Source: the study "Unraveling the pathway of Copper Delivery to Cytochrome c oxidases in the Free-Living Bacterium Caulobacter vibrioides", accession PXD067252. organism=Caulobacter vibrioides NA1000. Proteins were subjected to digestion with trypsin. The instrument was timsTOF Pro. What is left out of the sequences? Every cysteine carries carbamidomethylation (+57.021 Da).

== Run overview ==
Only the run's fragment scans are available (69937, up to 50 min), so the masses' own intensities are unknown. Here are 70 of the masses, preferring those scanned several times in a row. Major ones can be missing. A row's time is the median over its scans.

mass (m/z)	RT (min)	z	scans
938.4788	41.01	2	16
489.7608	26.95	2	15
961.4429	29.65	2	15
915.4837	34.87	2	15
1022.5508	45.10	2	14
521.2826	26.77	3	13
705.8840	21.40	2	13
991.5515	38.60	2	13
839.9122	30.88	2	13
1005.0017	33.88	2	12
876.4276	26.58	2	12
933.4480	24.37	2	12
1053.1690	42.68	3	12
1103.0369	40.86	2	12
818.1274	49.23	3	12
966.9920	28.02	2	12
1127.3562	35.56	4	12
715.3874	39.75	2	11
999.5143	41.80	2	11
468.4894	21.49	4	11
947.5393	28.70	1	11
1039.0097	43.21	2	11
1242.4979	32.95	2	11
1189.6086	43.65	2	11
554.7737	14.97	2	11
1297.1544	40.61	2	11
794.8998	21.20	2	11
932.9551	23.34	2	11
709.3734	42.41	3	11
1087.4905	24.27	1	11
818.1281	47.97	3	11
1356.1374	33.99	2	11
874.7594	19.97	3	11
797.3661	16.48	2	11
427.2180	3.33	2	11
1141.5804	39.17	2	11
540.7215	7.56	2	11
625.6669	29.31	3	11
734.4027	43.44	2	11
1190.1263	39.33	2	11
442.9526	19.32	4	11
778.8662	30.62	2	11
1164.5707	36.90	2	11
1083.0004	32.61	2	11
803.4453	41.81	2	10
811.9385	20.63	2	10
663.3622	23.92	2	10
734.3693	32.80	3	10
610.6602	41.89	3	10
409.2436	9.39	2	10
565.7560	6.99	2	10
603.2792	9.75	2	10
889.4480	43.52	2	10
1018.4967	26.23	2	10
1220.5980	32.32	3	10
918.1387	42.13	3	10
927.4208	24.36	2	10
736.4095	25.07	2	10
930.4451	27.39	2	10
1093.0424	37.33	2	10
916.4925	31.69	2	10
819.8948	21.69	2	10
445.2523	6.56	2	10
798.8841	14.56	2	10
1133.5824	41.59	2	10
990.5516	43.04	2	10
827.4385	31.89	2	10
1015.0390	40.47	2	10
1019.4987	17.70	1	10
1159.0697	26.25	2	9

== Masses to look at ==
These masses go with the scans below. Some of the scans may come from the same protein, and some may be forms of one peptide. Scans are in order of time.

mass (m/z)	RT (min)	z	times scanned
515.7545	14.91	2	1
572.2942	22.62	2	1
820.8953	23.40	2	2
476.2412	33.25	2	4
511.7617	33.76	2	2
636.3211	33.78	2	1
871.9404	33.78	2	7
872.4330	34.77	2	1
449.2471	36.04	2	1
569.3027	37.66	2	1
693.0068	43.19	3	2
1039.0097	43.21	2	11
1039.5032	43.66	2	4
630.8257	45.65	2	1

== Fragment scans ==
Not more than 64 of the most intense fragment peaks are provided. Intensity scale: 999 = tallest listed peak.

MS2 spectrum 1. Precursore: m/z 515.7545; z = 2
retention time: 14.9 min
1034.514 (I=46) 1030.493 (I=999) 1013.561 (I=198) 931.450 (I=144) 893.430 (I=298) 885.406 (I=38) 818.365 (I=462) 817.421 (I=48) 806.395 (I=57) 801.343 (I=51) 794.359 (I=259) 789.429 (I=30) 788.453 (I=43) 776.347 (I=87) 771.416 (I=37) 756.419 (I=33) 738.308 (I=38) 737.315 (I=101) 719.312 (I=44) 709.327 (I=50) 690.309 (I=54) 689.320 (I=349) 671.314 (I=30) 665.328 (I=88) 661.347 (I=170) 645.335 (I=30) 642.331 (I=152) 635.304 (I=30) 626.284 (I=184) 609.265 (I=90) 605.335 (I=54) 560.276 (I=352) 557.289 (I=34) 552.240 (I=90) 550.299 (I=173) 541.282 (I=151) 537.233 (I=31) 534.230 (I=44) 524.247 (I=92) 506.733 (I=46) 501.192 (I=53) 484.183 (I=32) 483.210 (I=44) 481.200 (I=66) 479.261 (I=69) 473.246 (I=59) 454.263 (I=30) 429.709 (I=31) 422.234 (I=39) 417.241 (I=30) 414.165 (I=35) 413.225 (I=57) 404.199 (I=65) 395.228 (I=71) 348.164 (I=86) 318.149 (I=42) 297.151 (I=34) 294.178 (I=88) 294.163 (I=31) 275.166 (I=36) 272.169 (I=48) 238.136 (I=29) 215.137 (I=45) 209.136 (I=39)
Suggested sequence: HVEDAGQFK (highly likely)
From: Glutathione-dependent peroxiredoxin (CCNA_03505, A0A0H3CD91)
Fragment matches:
mz,ion
294.178,y2
422.234,y3
479.261,y4
550.299,y5
665.328,y6
794.359,y7
893.430,y8
481.200,b4
552.240,b5
609.265,b6
737.315,b7
776.347,y7-H2O
348.164,b3-H2O
534.230,b5-H2O
719.312,b7-H2O
209.136,a2
524.247,a5
506.733,parent-H2O++
1030.493,parent

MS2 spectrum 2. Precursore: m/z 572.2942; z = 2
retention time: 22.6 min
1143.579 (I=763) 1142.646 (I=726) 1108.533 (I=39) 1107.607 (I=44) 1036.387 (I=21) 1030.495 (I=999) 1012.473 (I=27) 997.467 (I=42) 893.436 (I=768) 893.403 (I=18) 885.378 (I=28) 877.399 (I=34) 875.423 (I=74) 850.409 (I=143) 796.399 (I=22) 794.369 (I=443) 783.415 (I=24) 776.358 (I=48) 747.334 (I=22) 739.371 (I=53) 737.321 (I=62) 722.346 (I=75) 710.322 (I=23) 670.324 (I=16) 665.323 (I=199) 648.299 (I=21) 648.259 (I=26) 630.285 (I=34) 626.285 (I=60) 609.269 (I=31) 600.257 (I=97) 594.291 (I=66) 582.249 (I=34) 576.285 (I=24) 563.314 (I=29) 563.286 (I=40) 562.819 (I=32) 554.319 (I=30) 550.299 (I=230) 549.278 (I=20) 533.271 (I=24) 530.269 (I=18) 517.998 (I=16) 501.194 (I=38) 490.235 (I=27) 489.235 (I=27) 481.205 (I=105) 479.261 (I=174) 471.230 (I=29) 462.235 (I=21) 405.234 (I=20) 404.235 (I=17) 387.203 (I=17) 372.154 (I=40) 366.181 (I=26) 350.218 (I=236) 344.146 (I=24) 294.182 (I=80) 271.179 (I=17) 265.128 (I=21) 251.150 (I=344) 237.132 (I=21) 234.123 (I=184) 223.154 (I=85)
Relative to scan 1, the neutral mass is about 113.08 Da heavier. Shared peaks include scan 1's y2, y5, y7 and y8. Moved by the same mass: that scan's b4 to 594.291 (b5 here), b5 to 665.323 (b6 here), b6 to 722.346 (b7 here), b7 to 850.409 (b8 here).
Suggested sequence: LHVEDAGQFK (almost certain)
From: Glutathione-dependent peroxiredoxin (CCNA_03505, A0A0H3CD91)
Fragment matches:
mz,ion
294.182,y2
550.299,y5
794.369,y7
893.436,y8
1030.495,y9
251.150,b2
350.218,b3
479.261,b4
594.291,b5
665.323,b6
722.346,b7
850.409,b8
997.467,b9
462.235,y4-NH3
533.271,y5-NH3
648.299,y6-NH3
776.358,y7-H2O
875.423,y8-H2O
490.235,b9-H2O++
223.154,a2
563.286,parent-H2O++
1143.579,parent
344.146,internal VED
372.154,internal DAGQ
481.205,internal HVED

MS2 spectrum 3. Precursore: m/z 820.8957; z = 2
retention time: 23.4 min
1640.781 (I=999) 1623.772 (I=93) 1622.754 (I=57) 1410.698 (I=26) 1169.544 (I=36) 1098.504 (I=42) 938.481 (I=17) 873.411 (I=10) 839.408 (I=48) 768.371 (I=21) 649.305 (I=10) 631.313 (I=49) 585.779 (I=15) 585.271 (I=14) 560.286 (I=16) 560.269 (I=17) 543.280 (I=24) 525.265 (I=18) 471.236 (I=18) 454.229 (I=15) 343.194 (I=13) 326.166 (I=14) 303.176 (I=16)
Suggested sequence: ETLQACVAHAQEAGR (almost certain)
From: PTS system, IIA component (CCNA_00240, A0A0H3C6B5)
Fragment matches:
mz,ion
303.176,y3
560.286,y5
631.313,y6
768.371,y7
839.408,y8
938.481,y9
1098.504,y10
1169.544,y11
585.271,y11++
649.305,y12++
1410.698,y13
543.280,b5
873.411,b8
326.166,b3-H2O
454.229,b4-H2O
525.265,b5-H2O
1640.781,parent
343.194,internal TLQ

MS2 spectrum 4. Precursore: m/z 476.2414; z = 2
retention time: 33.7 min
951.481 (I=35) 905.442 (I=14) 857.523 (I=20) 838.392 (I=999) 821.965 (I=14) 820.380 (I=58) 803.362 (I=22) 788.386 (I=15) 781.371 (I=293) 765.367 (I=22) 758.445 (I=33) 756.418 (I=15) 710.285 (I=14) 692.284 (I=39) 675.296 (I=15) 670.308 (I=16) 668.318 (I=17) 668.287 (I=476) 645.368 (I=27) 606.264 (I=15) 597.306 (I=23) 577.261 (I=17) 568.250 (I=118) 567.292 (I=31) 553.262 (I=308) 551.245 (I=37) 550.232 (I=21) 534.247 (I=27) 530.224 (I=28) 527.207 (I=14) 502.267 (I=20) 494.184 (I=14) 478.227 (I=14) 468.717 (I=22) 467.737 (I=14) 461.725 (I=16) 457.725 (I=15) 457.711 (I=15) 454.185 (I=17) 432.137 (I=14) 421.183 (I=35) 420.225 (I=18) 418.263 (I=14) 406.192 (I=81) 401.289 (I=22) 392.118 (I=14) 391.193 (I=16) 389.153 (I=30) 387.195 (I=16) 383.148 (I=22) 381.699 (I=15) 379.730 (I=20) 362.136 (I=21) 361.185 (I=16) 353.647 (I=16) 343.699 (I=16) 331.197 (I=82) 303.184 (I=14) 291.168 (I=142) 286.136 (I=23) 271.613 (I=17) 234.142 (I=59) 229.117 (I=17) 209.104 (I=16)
Suggested sequence: IGLDFDGSK (almost certain)
From: Glutathione-dependent peroxiredoxin (CCNA_03505, A0A0H3CD91)
Fragment matches:
mz,ion
234.142,y2
291.168,y3
406.192,y4
553.262,y5
668.287,y6
781.371,y7
391.193,y7++
838.392,y8
820.380,y8-H2O
951.481,parent
229.117,internal LD

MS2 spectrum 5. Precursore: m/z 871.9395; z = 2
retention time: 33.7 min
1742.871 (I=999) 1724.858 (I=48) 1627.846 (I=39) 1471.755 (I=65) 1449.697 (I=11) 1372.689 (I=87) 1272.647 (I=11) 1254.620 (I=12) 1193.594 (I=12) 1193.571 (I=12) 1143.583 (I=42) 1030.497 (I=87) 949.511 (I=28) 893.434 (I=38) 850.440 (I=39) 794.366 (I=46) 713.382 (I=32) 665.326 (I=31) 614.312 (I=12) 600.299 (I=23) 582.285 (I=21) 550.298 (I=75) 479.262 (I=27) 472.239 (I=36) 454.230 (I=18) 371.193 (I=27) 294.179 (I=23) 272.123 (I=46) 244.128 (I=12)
Compared with scan 2, this peptide measures about 599.29 Da heavier. The peaks in common include that scan's y2, y5, y7, y8 and y9. Moved by the same mass: scan 2's b2 to 850.440 (b8 here), b3 to 949.511 (b9 here), b5 to 1193.571 (b11 here), b8 to 1449.697 (b14 here).
Suggested sequence: DGVVTQLHVEDAGQFK (almost certain)
From: Glutathione-dependent peroxiredoxin (CCNA_03505, A0A0H3CD91)
Fragment matches:
mz,ion
294.179,y2
479.262,y4
550.298,y5
665.326,y6
794.366,y7
893.434,y8
1030.497,y9
1143.583,y10
1372.689,y12
1471.755,y13
1627.846,y15
272.123,b3
371.193,b4
472.239,b5
600.299,b6
713.382,b7
850.440,b8
949.511,b9
1193.571,b11
1449.697,b14
1254.620,y11-NH3
454.230,b5-H2O
582.285,b6-H2O
244.128,a3
1742.871,parent

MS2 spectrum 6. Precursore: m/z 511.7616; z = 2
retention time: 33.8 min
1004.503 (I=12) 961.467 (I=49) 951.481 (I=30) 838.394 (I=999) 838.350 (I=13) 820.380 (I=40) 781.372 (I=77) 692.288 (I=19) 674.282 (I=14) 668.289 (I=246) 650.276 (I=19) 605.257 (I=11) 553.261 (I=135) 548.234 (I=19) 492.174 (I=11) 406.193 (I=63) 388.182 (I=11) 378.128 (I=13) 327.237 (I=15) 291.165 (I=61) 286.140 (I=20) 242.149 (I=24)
Against scan 4, this peptide measures about 71.04 Da heavier. Shared peaks include scan 4's y3, y4, y5, y6, y7 and y8.
Suggested sequence: AIGLDFDGSK (almost certain)
From: Glutathione-dependent peroxiredoxin (CCNA_03505, A0A0H3CD91)
Fragment matches:
mz,ion
291.165,y3
406.193,y4
553.261,y5
668.289,y6
781.372,y7
838.394,y8
951.481,y9
242.149,b3
388.182,y4-H2O
650.276,y6-H2O
820.380,y8-H2O
286.140,internal GLD
378.128,internal DFD

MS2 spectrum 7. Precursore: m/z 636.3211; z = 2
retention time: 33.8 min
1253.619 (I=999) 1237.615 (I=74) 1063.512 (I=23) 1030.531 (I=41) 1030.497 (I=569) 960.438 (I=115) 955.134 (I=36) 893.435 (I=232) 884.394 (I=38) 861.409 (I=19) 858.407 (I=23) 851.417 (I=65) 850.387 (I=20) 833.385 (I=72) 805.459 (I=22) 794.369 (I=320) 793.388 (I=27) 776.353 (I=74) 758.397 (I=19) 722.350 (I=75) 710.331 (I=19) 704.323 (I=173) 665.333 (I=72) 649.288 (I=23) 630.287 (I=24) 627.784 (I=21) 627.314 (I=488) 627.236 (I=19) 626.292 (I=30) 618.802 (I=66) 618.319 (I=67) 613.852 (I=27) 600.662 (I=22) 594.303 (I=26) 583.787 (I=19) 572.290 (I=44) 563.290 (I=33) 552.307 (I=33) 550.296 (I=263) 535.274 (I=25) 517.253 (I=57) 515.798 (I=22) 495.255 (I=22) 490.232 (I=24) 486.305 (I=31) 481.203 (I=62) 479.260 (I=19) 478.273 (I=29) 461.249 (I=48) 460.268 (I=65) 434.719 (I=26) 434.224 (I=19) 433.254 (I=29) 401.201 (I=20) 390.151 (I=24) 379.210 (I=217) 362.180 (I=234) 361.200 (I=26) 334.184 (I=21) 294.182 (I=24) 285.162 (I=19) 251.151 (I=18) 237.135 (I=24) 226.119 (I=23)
Compared with scan 2, this peptide measures about 128.05 Da heavier. Recurring here: scan 2's y2, y5, y7, y8 and y9. Shifted by that mass: that scan's b2 to 379.210 (b3 here), b3 to 478.273 (b4 here), b5 to 722.350 (b6 here), b6 to 793.388 (b7 here).
Suggested sequence: QLHVEDAGQFK (almost certain)
From: Glutathione-dependent peroxiredoxin (CCNA_03505, A0A0H3CD91)
Fragment matches:
mz,ion
294.182,y2
479.260,y4
550.296,y5
665.333,y6
794.369,y7
893.435,y8
1030.497,y9
572.290,y10++
379.210,b3
478.273,b4
722.350,b6
793.388,b7
563.290,y10-H2O++
361.200,b3-H2O
362.180,b3-NH3
460.268,b4-H2O
461.249,b4-NH3
704.323,b6-H2O
776.353,b7-NH3
833.385,b8-NH3
960.438,b9-H2O
627.314,parent-H2O++
237.135,internal HV
251.151,internal LH
481.203,internal HVED

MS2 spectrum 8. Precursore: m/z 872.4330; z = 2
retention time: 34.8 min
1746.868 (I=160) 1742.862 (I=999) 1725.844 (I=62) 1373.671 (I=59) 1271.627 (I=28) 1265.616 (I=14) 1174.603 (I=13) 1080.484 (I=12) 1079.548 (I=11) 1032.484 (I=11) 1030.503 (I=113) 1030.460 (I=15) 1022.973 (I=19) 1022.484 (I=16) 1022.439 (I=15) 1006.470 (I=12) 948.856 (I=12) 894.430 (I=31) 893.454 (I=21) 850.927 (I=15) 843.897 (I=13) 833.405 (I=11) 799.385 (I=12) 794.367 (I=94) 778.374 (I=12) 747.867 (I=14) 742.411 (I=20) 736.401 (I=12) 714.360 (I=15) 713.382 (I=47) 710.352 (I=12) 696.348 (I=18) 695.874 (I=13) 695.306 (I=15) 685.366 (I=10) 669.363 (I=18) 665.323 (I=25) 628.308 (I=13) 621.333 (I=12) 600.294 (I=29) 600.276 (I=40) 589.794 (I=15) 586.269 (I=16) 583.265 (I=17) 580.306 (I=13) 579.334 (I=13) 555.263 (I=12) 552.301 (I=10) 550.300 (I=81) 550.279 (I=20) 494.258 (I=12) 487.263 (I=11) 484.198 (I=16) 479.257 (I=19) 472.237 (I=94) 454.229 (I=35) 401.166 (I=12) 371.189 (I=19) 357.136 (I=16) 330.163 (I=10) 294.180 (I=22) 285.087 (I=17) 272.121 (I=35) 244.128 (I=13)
Compared with scan 5, this peptide measures about 0.99 Da heavier. Recurring here: that scan's b4, b5, y2, y4, y5, y6, y7 and y9. Shifted by that mass: scan 5's b7 to 714.360, y12 to 1373.671.
Suggested sequence: DGVVTQ(+0.98)LHVEDAGQFK (highly likely)
From: Glutathione-dependent peroxiredoxin (CCNA_03505, A0A0H3CD91)
Fragment matches:
mz,ion
294.180,y2
479.257,y4
550.300,y5
665.323,y6
794.367,y7
1030.503,y9
1373.671,y12
272.121,b3
371.189,b4
472.237,b5
714.360,b7
1079.548,b10
1265.616,b12
799.385,b15++
628.308,y11-NH3++
454.229,b5-H2O
583.265,b6-H2O
696.348,b7-H2O
833.405,b8-H2O
244.128,a3
330.163,internal VTQ(+0.98)

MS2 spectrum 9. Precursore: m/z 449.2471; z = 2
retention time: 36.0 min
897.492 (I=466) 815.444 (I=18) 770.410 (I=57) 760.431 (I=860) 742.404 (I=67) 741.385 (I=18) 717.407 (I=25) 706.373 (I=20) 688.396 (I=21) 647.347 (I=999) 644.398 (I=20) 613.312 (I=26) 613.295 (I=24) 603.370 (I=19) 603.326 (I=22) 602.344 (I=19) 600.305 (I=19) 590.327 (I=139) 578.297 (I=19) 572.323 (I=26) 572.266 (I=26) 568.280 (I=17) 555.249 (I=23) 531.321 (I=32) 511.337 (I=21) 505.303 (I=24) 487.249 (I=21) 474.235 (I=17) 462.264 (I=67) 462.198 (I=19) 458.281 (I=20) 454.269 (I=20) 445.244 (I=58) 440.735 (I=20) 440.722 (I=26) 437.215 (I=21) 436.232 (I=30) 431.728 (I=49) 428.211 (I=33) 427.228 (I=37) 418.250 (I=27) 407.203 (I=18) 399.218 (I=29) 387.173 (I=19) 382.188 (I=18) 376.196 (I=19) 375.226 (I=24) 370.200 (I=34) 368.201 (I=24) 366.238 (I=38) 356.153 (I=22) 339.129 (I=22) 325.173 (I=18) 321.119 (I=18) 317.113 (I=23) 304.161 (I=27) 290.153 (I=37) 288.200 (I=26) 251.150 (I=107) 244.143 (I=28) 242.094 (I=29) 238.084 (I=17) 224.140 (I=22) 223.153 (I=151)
Suggested sequence: not identified

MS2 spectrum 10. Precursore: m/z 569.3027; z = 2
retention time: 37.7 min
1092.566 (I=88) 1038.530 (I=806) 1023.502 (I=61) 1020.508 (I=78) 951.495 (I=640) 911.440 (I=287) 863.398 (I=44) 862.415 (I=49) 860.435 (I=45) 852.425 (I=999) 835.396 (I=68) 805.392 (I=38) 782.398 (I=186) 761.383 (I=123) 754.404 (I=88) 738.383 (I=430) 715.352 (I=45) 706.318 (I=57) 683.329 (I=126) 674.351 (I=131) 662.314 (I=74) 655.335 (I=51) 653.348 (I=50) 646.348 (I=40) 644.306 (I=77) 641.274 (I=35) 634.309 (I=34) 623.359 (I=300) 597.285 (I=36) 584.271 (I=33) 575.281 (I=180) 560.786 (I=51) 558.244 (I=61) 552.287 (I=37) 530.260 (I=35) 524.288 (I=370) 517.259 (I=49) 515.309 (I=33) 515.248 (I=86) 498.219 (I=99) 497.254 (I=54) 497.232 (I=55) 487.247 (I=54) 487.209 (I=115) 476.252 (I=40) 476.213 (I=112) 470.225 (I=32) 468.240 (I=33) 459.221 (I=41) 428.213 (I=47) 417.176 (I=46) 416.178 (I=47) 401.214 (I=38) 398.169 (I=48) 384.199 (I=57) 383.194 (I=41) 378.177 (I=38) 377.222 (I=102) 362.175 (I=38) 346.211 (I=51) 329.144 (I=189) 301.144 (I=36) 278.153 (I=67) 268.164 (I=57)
Suggested sequence: VSVNDVFVMK (almost certain)
From: Glutathione-dependent peroxiredoxin (CCNA_03505, A0A0H3CD91)
Fragment matches:
mz,ion
278.153,y2
377.222,y3
524.288,y4
623.359,y5
738.383,y6
852.425,y7
951.495,y8
476.252,y8++
1038.530,y9
515.248,b5
761.383,b7
835.396,y7-NH3
1020.508,y9-H2O
268.164,b3-H2O
383.194,b4-NH3
497.232,b5-H2O
498.219,b5-NH3
597.285,b6-NH3
487.247,a5
560.786,parent-NH3++
329.144,internal VND
346.211,internal VFV
416.178,internal SVND
428.213,internal VNDV
476.213,internal NDVF

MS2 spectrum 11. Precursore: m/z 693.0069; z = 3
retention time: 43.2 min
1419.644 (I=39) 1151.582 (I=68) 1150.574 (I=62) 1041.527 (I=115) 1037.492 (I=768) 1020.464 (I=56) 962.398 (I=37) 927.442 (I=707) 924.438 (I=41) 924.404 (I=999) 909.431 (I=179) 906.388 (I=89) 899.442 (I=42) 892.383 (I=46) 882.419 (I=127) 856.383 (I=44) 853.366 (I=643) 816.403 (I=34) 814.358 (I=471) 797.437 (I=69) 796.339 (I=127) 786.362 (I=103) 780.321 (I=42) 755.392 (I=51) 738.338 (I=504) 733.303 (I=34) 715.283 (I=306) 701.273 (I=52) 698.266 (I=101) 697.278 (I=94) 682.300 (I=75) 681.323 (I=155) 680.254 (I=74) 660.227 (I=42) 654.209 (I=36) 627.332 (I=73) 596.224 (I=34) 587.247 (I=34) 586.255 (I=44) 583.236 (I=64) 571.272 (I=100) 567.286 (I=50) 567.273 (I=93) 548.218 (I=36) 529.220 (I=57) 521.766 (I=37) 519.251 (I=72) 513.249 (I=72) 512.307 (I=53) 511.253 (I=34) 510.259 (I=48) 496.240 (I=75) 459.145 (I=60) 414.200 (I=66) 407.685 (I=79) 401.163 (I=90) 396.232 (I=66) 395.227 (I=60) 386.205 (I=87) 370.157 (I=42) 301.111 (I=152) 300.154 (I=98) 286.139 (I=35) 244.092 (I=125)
Suggested sequence: DQGIDGEVLLIADGNGDFTK (almost certain)
From: Glutathione-dependent peroxiredoxin (CCNA_03505, A0A0H3CD91)
Fragment matches:
mz,ion
395.227,y3
510.259,y4
567.273,y5
681.323,y6
738.338,y7
853.366,y8
924.404,y9
1037.492,y10
519.251,y10++
1150.574,y11
244.092,b2
301.111,b3
414.200,b4
529.220,b5
586.255,b6
715.283,b7
814.358,b8
927.442,b9
906.388,y9-H2O
1020.464,y10-NH3
697.278,b7-H2O
698.266,b7-NH3
796.339,b8-H2O
909.431,b9-H2O
386.205,a4
786.362,a8
899.442,a9
286.139,internal GID
300.154,internal IAD
1151.582,y11 isotope

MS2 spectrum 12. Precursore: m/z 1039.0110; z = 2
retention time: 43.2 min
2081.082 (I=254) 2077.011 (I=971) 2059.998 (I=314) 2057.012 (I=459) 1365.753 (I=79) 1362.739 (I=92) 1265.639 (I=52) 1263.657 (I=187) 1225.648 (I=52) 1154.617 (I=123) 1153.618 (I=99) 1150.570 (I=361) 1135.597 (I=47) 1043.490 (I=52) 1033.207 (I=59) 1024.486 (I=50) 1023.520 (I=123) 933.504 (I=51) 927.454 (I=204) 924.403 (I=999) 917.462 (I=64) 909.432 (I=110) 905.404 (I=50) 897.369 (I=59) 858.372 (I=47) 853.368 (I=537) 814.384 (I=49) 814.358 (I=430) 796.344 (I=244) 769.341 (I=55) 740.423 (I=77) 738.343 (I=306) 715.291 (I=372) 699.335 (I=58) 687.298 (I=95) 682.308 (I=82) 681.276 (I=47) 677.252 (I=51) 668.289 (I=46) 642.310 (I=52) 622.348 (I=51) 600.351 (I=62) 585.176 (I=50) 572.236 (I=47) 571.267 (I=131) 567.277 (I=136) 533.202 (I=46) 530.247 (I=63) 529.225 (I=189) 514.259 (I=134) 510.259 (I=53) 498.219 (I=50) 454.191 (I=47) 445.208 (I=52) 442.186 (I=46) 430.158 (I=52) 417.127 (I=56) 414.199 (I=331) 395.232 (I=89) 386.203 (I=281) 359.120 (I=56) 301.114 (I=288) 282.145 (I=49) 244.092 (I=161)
Same neutral mass as scan 11, in a different charge state and at about the same time. Recurring here: scan 11's b9, y3, y4, y5, y7, y8, y9 and y11.
Suggested sequence: DQGIDGEVLLIADGNGDFTK (almost certain)
From: Glutathione-dependent peroxiredoxin (CCNA_03505, A0A0H3CD91)
Fragment matches:
mz,ion
395.232,y3
510.259,y4
567.277,y5
738.343,y7
853.368,y8
924.403,y9
1150.570,y11
1263.657,y12
1362.739,y13
917.462,y18++
244.092,b2
301.114,b3
414.199,b4
529.225,b5
715.291,b7
814.358,b8
927.454,b9
1153.618,b11
796.344,b8-H2O
909.432,b9-H2O
1135.597,b11-H2O
386.203,a4
687.298,a7
2077.011,parent
1154.617,b11 isotope

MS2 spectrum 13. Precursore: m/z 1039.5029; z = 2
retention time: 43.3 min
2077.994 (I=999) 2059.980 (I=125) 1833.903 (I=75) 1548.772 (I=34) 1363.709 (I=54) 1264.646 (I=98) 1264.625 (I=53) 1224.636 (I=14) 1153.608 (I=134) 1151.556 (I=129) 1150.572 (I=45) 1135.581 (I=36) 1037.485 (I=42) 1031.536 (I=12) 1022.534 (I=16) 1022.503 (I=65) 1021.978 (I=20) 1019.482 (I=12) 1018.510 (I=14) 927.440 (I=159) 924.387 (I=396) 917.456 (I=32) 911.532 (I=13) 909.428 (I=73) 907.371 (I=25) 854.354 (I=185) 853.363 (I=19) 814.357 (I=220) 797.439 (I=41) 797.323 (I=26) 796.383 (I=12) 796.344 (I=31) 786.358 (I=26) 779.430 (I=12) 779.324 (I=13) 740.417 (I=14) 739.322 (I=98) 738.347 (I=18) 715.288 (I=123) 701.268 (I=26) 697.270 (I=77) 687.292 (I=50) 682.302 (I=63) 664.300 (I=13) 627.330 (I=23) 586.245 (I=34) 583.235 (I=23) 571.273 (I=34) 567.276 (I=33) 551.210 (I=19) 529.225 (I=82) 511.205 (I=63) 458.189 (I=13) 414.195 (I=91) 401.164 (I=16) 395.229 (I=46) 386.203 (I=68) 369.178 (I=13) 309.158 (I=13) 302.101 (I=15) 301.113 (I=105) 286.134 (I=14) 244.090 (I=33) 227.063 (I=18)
Compared with scan 12, this peptide measures about 0.98 Da heavier. Recurring here: that scan's b4, b5, b7, b8, b9, b11, y3 and y5. Moved by the same mass: scan 12's y7 to 739.322, y8 to 854.354, y11 to 1151.556, y12 to 1264.646, y13 to 1363.709.
Suggested sequence: DQGIDGEVLLIADGN(+0.98)GDFTK (almost certain)
From: Glutathione-dependent peroxiredoxin (CCNA_03505, A0A0H3CD91)
Fragment matches:
mz,ion
395.229,y3
567.276,y5
682.302,y6
739.322,y7
854.354,y8
1151.556,y11
1264.646,y12
1363.709,y13
244.090,b2
301.113,b3
414.195,b4
529.225,b5
586.245,b6
715.288,b7
814.357,b8
927.440,b9
1153.608,b11
1224.636,b12
664.300,y6-H2O
907.371,y9-H2O
227.063,b2-NH3
697.270,b7-H2O
796.344,b8-H2O
797.323,b8-NH3
909.428,b9-H2O
1022.503,b10-H2O
1135.581,b11-H2O
386.203,a4
687.292,a7
786.358,a8
2077.994,parent
401.164,internal DGEV

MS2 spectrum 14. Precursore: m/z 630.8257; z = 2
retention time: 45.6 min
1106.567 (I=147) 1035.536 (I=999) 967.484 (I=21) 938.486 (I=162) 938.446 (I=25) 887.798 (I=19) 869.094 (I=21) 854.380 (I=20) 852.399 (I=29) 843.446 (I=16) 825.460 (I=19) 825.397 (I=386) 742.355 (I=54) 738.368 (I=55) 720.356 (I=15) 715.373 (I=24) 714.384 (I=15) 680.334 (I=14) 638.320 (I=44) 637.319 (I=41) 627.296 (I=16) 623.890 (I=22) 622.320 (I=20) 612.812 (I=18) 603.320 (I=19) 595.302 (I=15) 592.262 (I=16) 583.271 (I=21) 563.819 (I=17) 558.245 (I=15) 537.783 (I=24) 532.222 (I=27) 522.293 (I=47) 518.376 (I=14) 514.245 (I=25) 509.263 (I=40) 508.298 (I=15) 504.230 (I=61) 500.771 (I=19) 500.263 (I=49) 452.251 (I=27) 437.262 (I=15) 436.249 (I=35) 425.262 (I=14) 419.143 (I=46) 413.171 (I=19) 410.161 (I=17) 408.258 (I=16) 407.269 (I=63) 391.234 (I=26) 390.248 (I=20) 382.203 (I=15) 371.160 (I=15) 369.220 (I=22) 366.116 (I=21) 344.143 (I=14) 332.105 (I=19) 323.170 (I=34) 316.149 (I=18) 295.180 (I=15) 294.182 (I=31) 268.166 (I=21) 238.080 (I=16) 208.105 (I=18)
Suggested sequence: GPAPISTDDIFK (almost certain)
From: Glutathione-dependent peroxiredoxin (CCNA_03505, A0A0H3CD91)
Fragment matches:
mz,ion
294.182,y2
407.269,y3
522.293,y4
637.319,y5
738.368,y6
825.397,y7
938.486,y8
1035.536,y9
1106.567,y10
323.170,b4
436.249,b5
854.380,b9
967.484,b10
720.356,y6-H2O
509.263,y9-H2O++
208.105,b3-H2O
408.258,a5
622.320,parent-NH3++
344.143,internal DDI
419.143,internal STDD

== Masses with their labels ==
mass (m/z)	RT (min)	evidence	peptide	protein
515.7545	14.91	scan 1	HVEDAGQFK	Glutathione-dependent peroxiredoxin (A0A0H3CD91)
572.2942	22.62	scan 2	LHVEDAGQFK	Glutathione-dependent peroxiredoxin (A0A0H3CD91)
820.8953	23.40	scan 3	ETLQACVAHAQEAGR	PTS system, IIA component (A0A0H3C6B5)
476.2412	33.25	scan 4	IGLDFDGSK	Glutathione-dependent peroxiredoxin (A0A0H3CD91)
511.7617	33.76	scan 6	AIGLDFDGSK	Glutathione-dependent peroxiredoxin (A0A0H3CD91)
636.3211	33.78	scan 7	QLHVEDAGQFK	Glutathione-dependent peroxiredoxin (A0A0H3CD91)
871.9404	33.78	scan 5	DGVVTQLHVEDAGQFK	Glutathione-dependent peroxiredoxin (A0A0H3CD91)
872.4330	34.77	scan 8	DGVVTQ(+0.98)LHVEDAGQFK	Glutathione-dependent peroxiredoxin (A0A0H3CD91)
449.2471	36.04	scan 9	no label	-
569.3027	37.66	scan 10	VSVNDVFVMK	Glutathione-dependent peroxiredoxin (A0A0H3CD91)
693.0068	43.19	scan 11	DQGIDGEVLLIADGNGDFTK	Glutathione-dependent peroxiredoxin (A0A0H3CD91)
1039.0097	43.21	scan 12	DQGIDGEVLLIADGNGDFTK	Glutathione-dependent peroxiredoxin (A0A0H3CD91)
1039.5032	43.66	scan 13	DQGIDGEVLLIADGN(+0.98)GDFTK	Glutathione-dependent peroxiredoxin (A0A0H3CD91)
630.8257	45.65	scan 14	GPAPISTDDIFK	Glutathione-dependent peroxiredoxin (A0A0H3CD91)

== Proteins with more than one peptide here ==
- Scans 1, 2, 4, 5, 6, 7, 8, 10, 11, 12, 13 and 14: 9 peptides of Glutathione-dependent peroxiredoxin (CCNA_03505, A0A0H3CD91). These scans cover residues 21-32, 75-84, 89-118 and 134-149 of its 160 residues.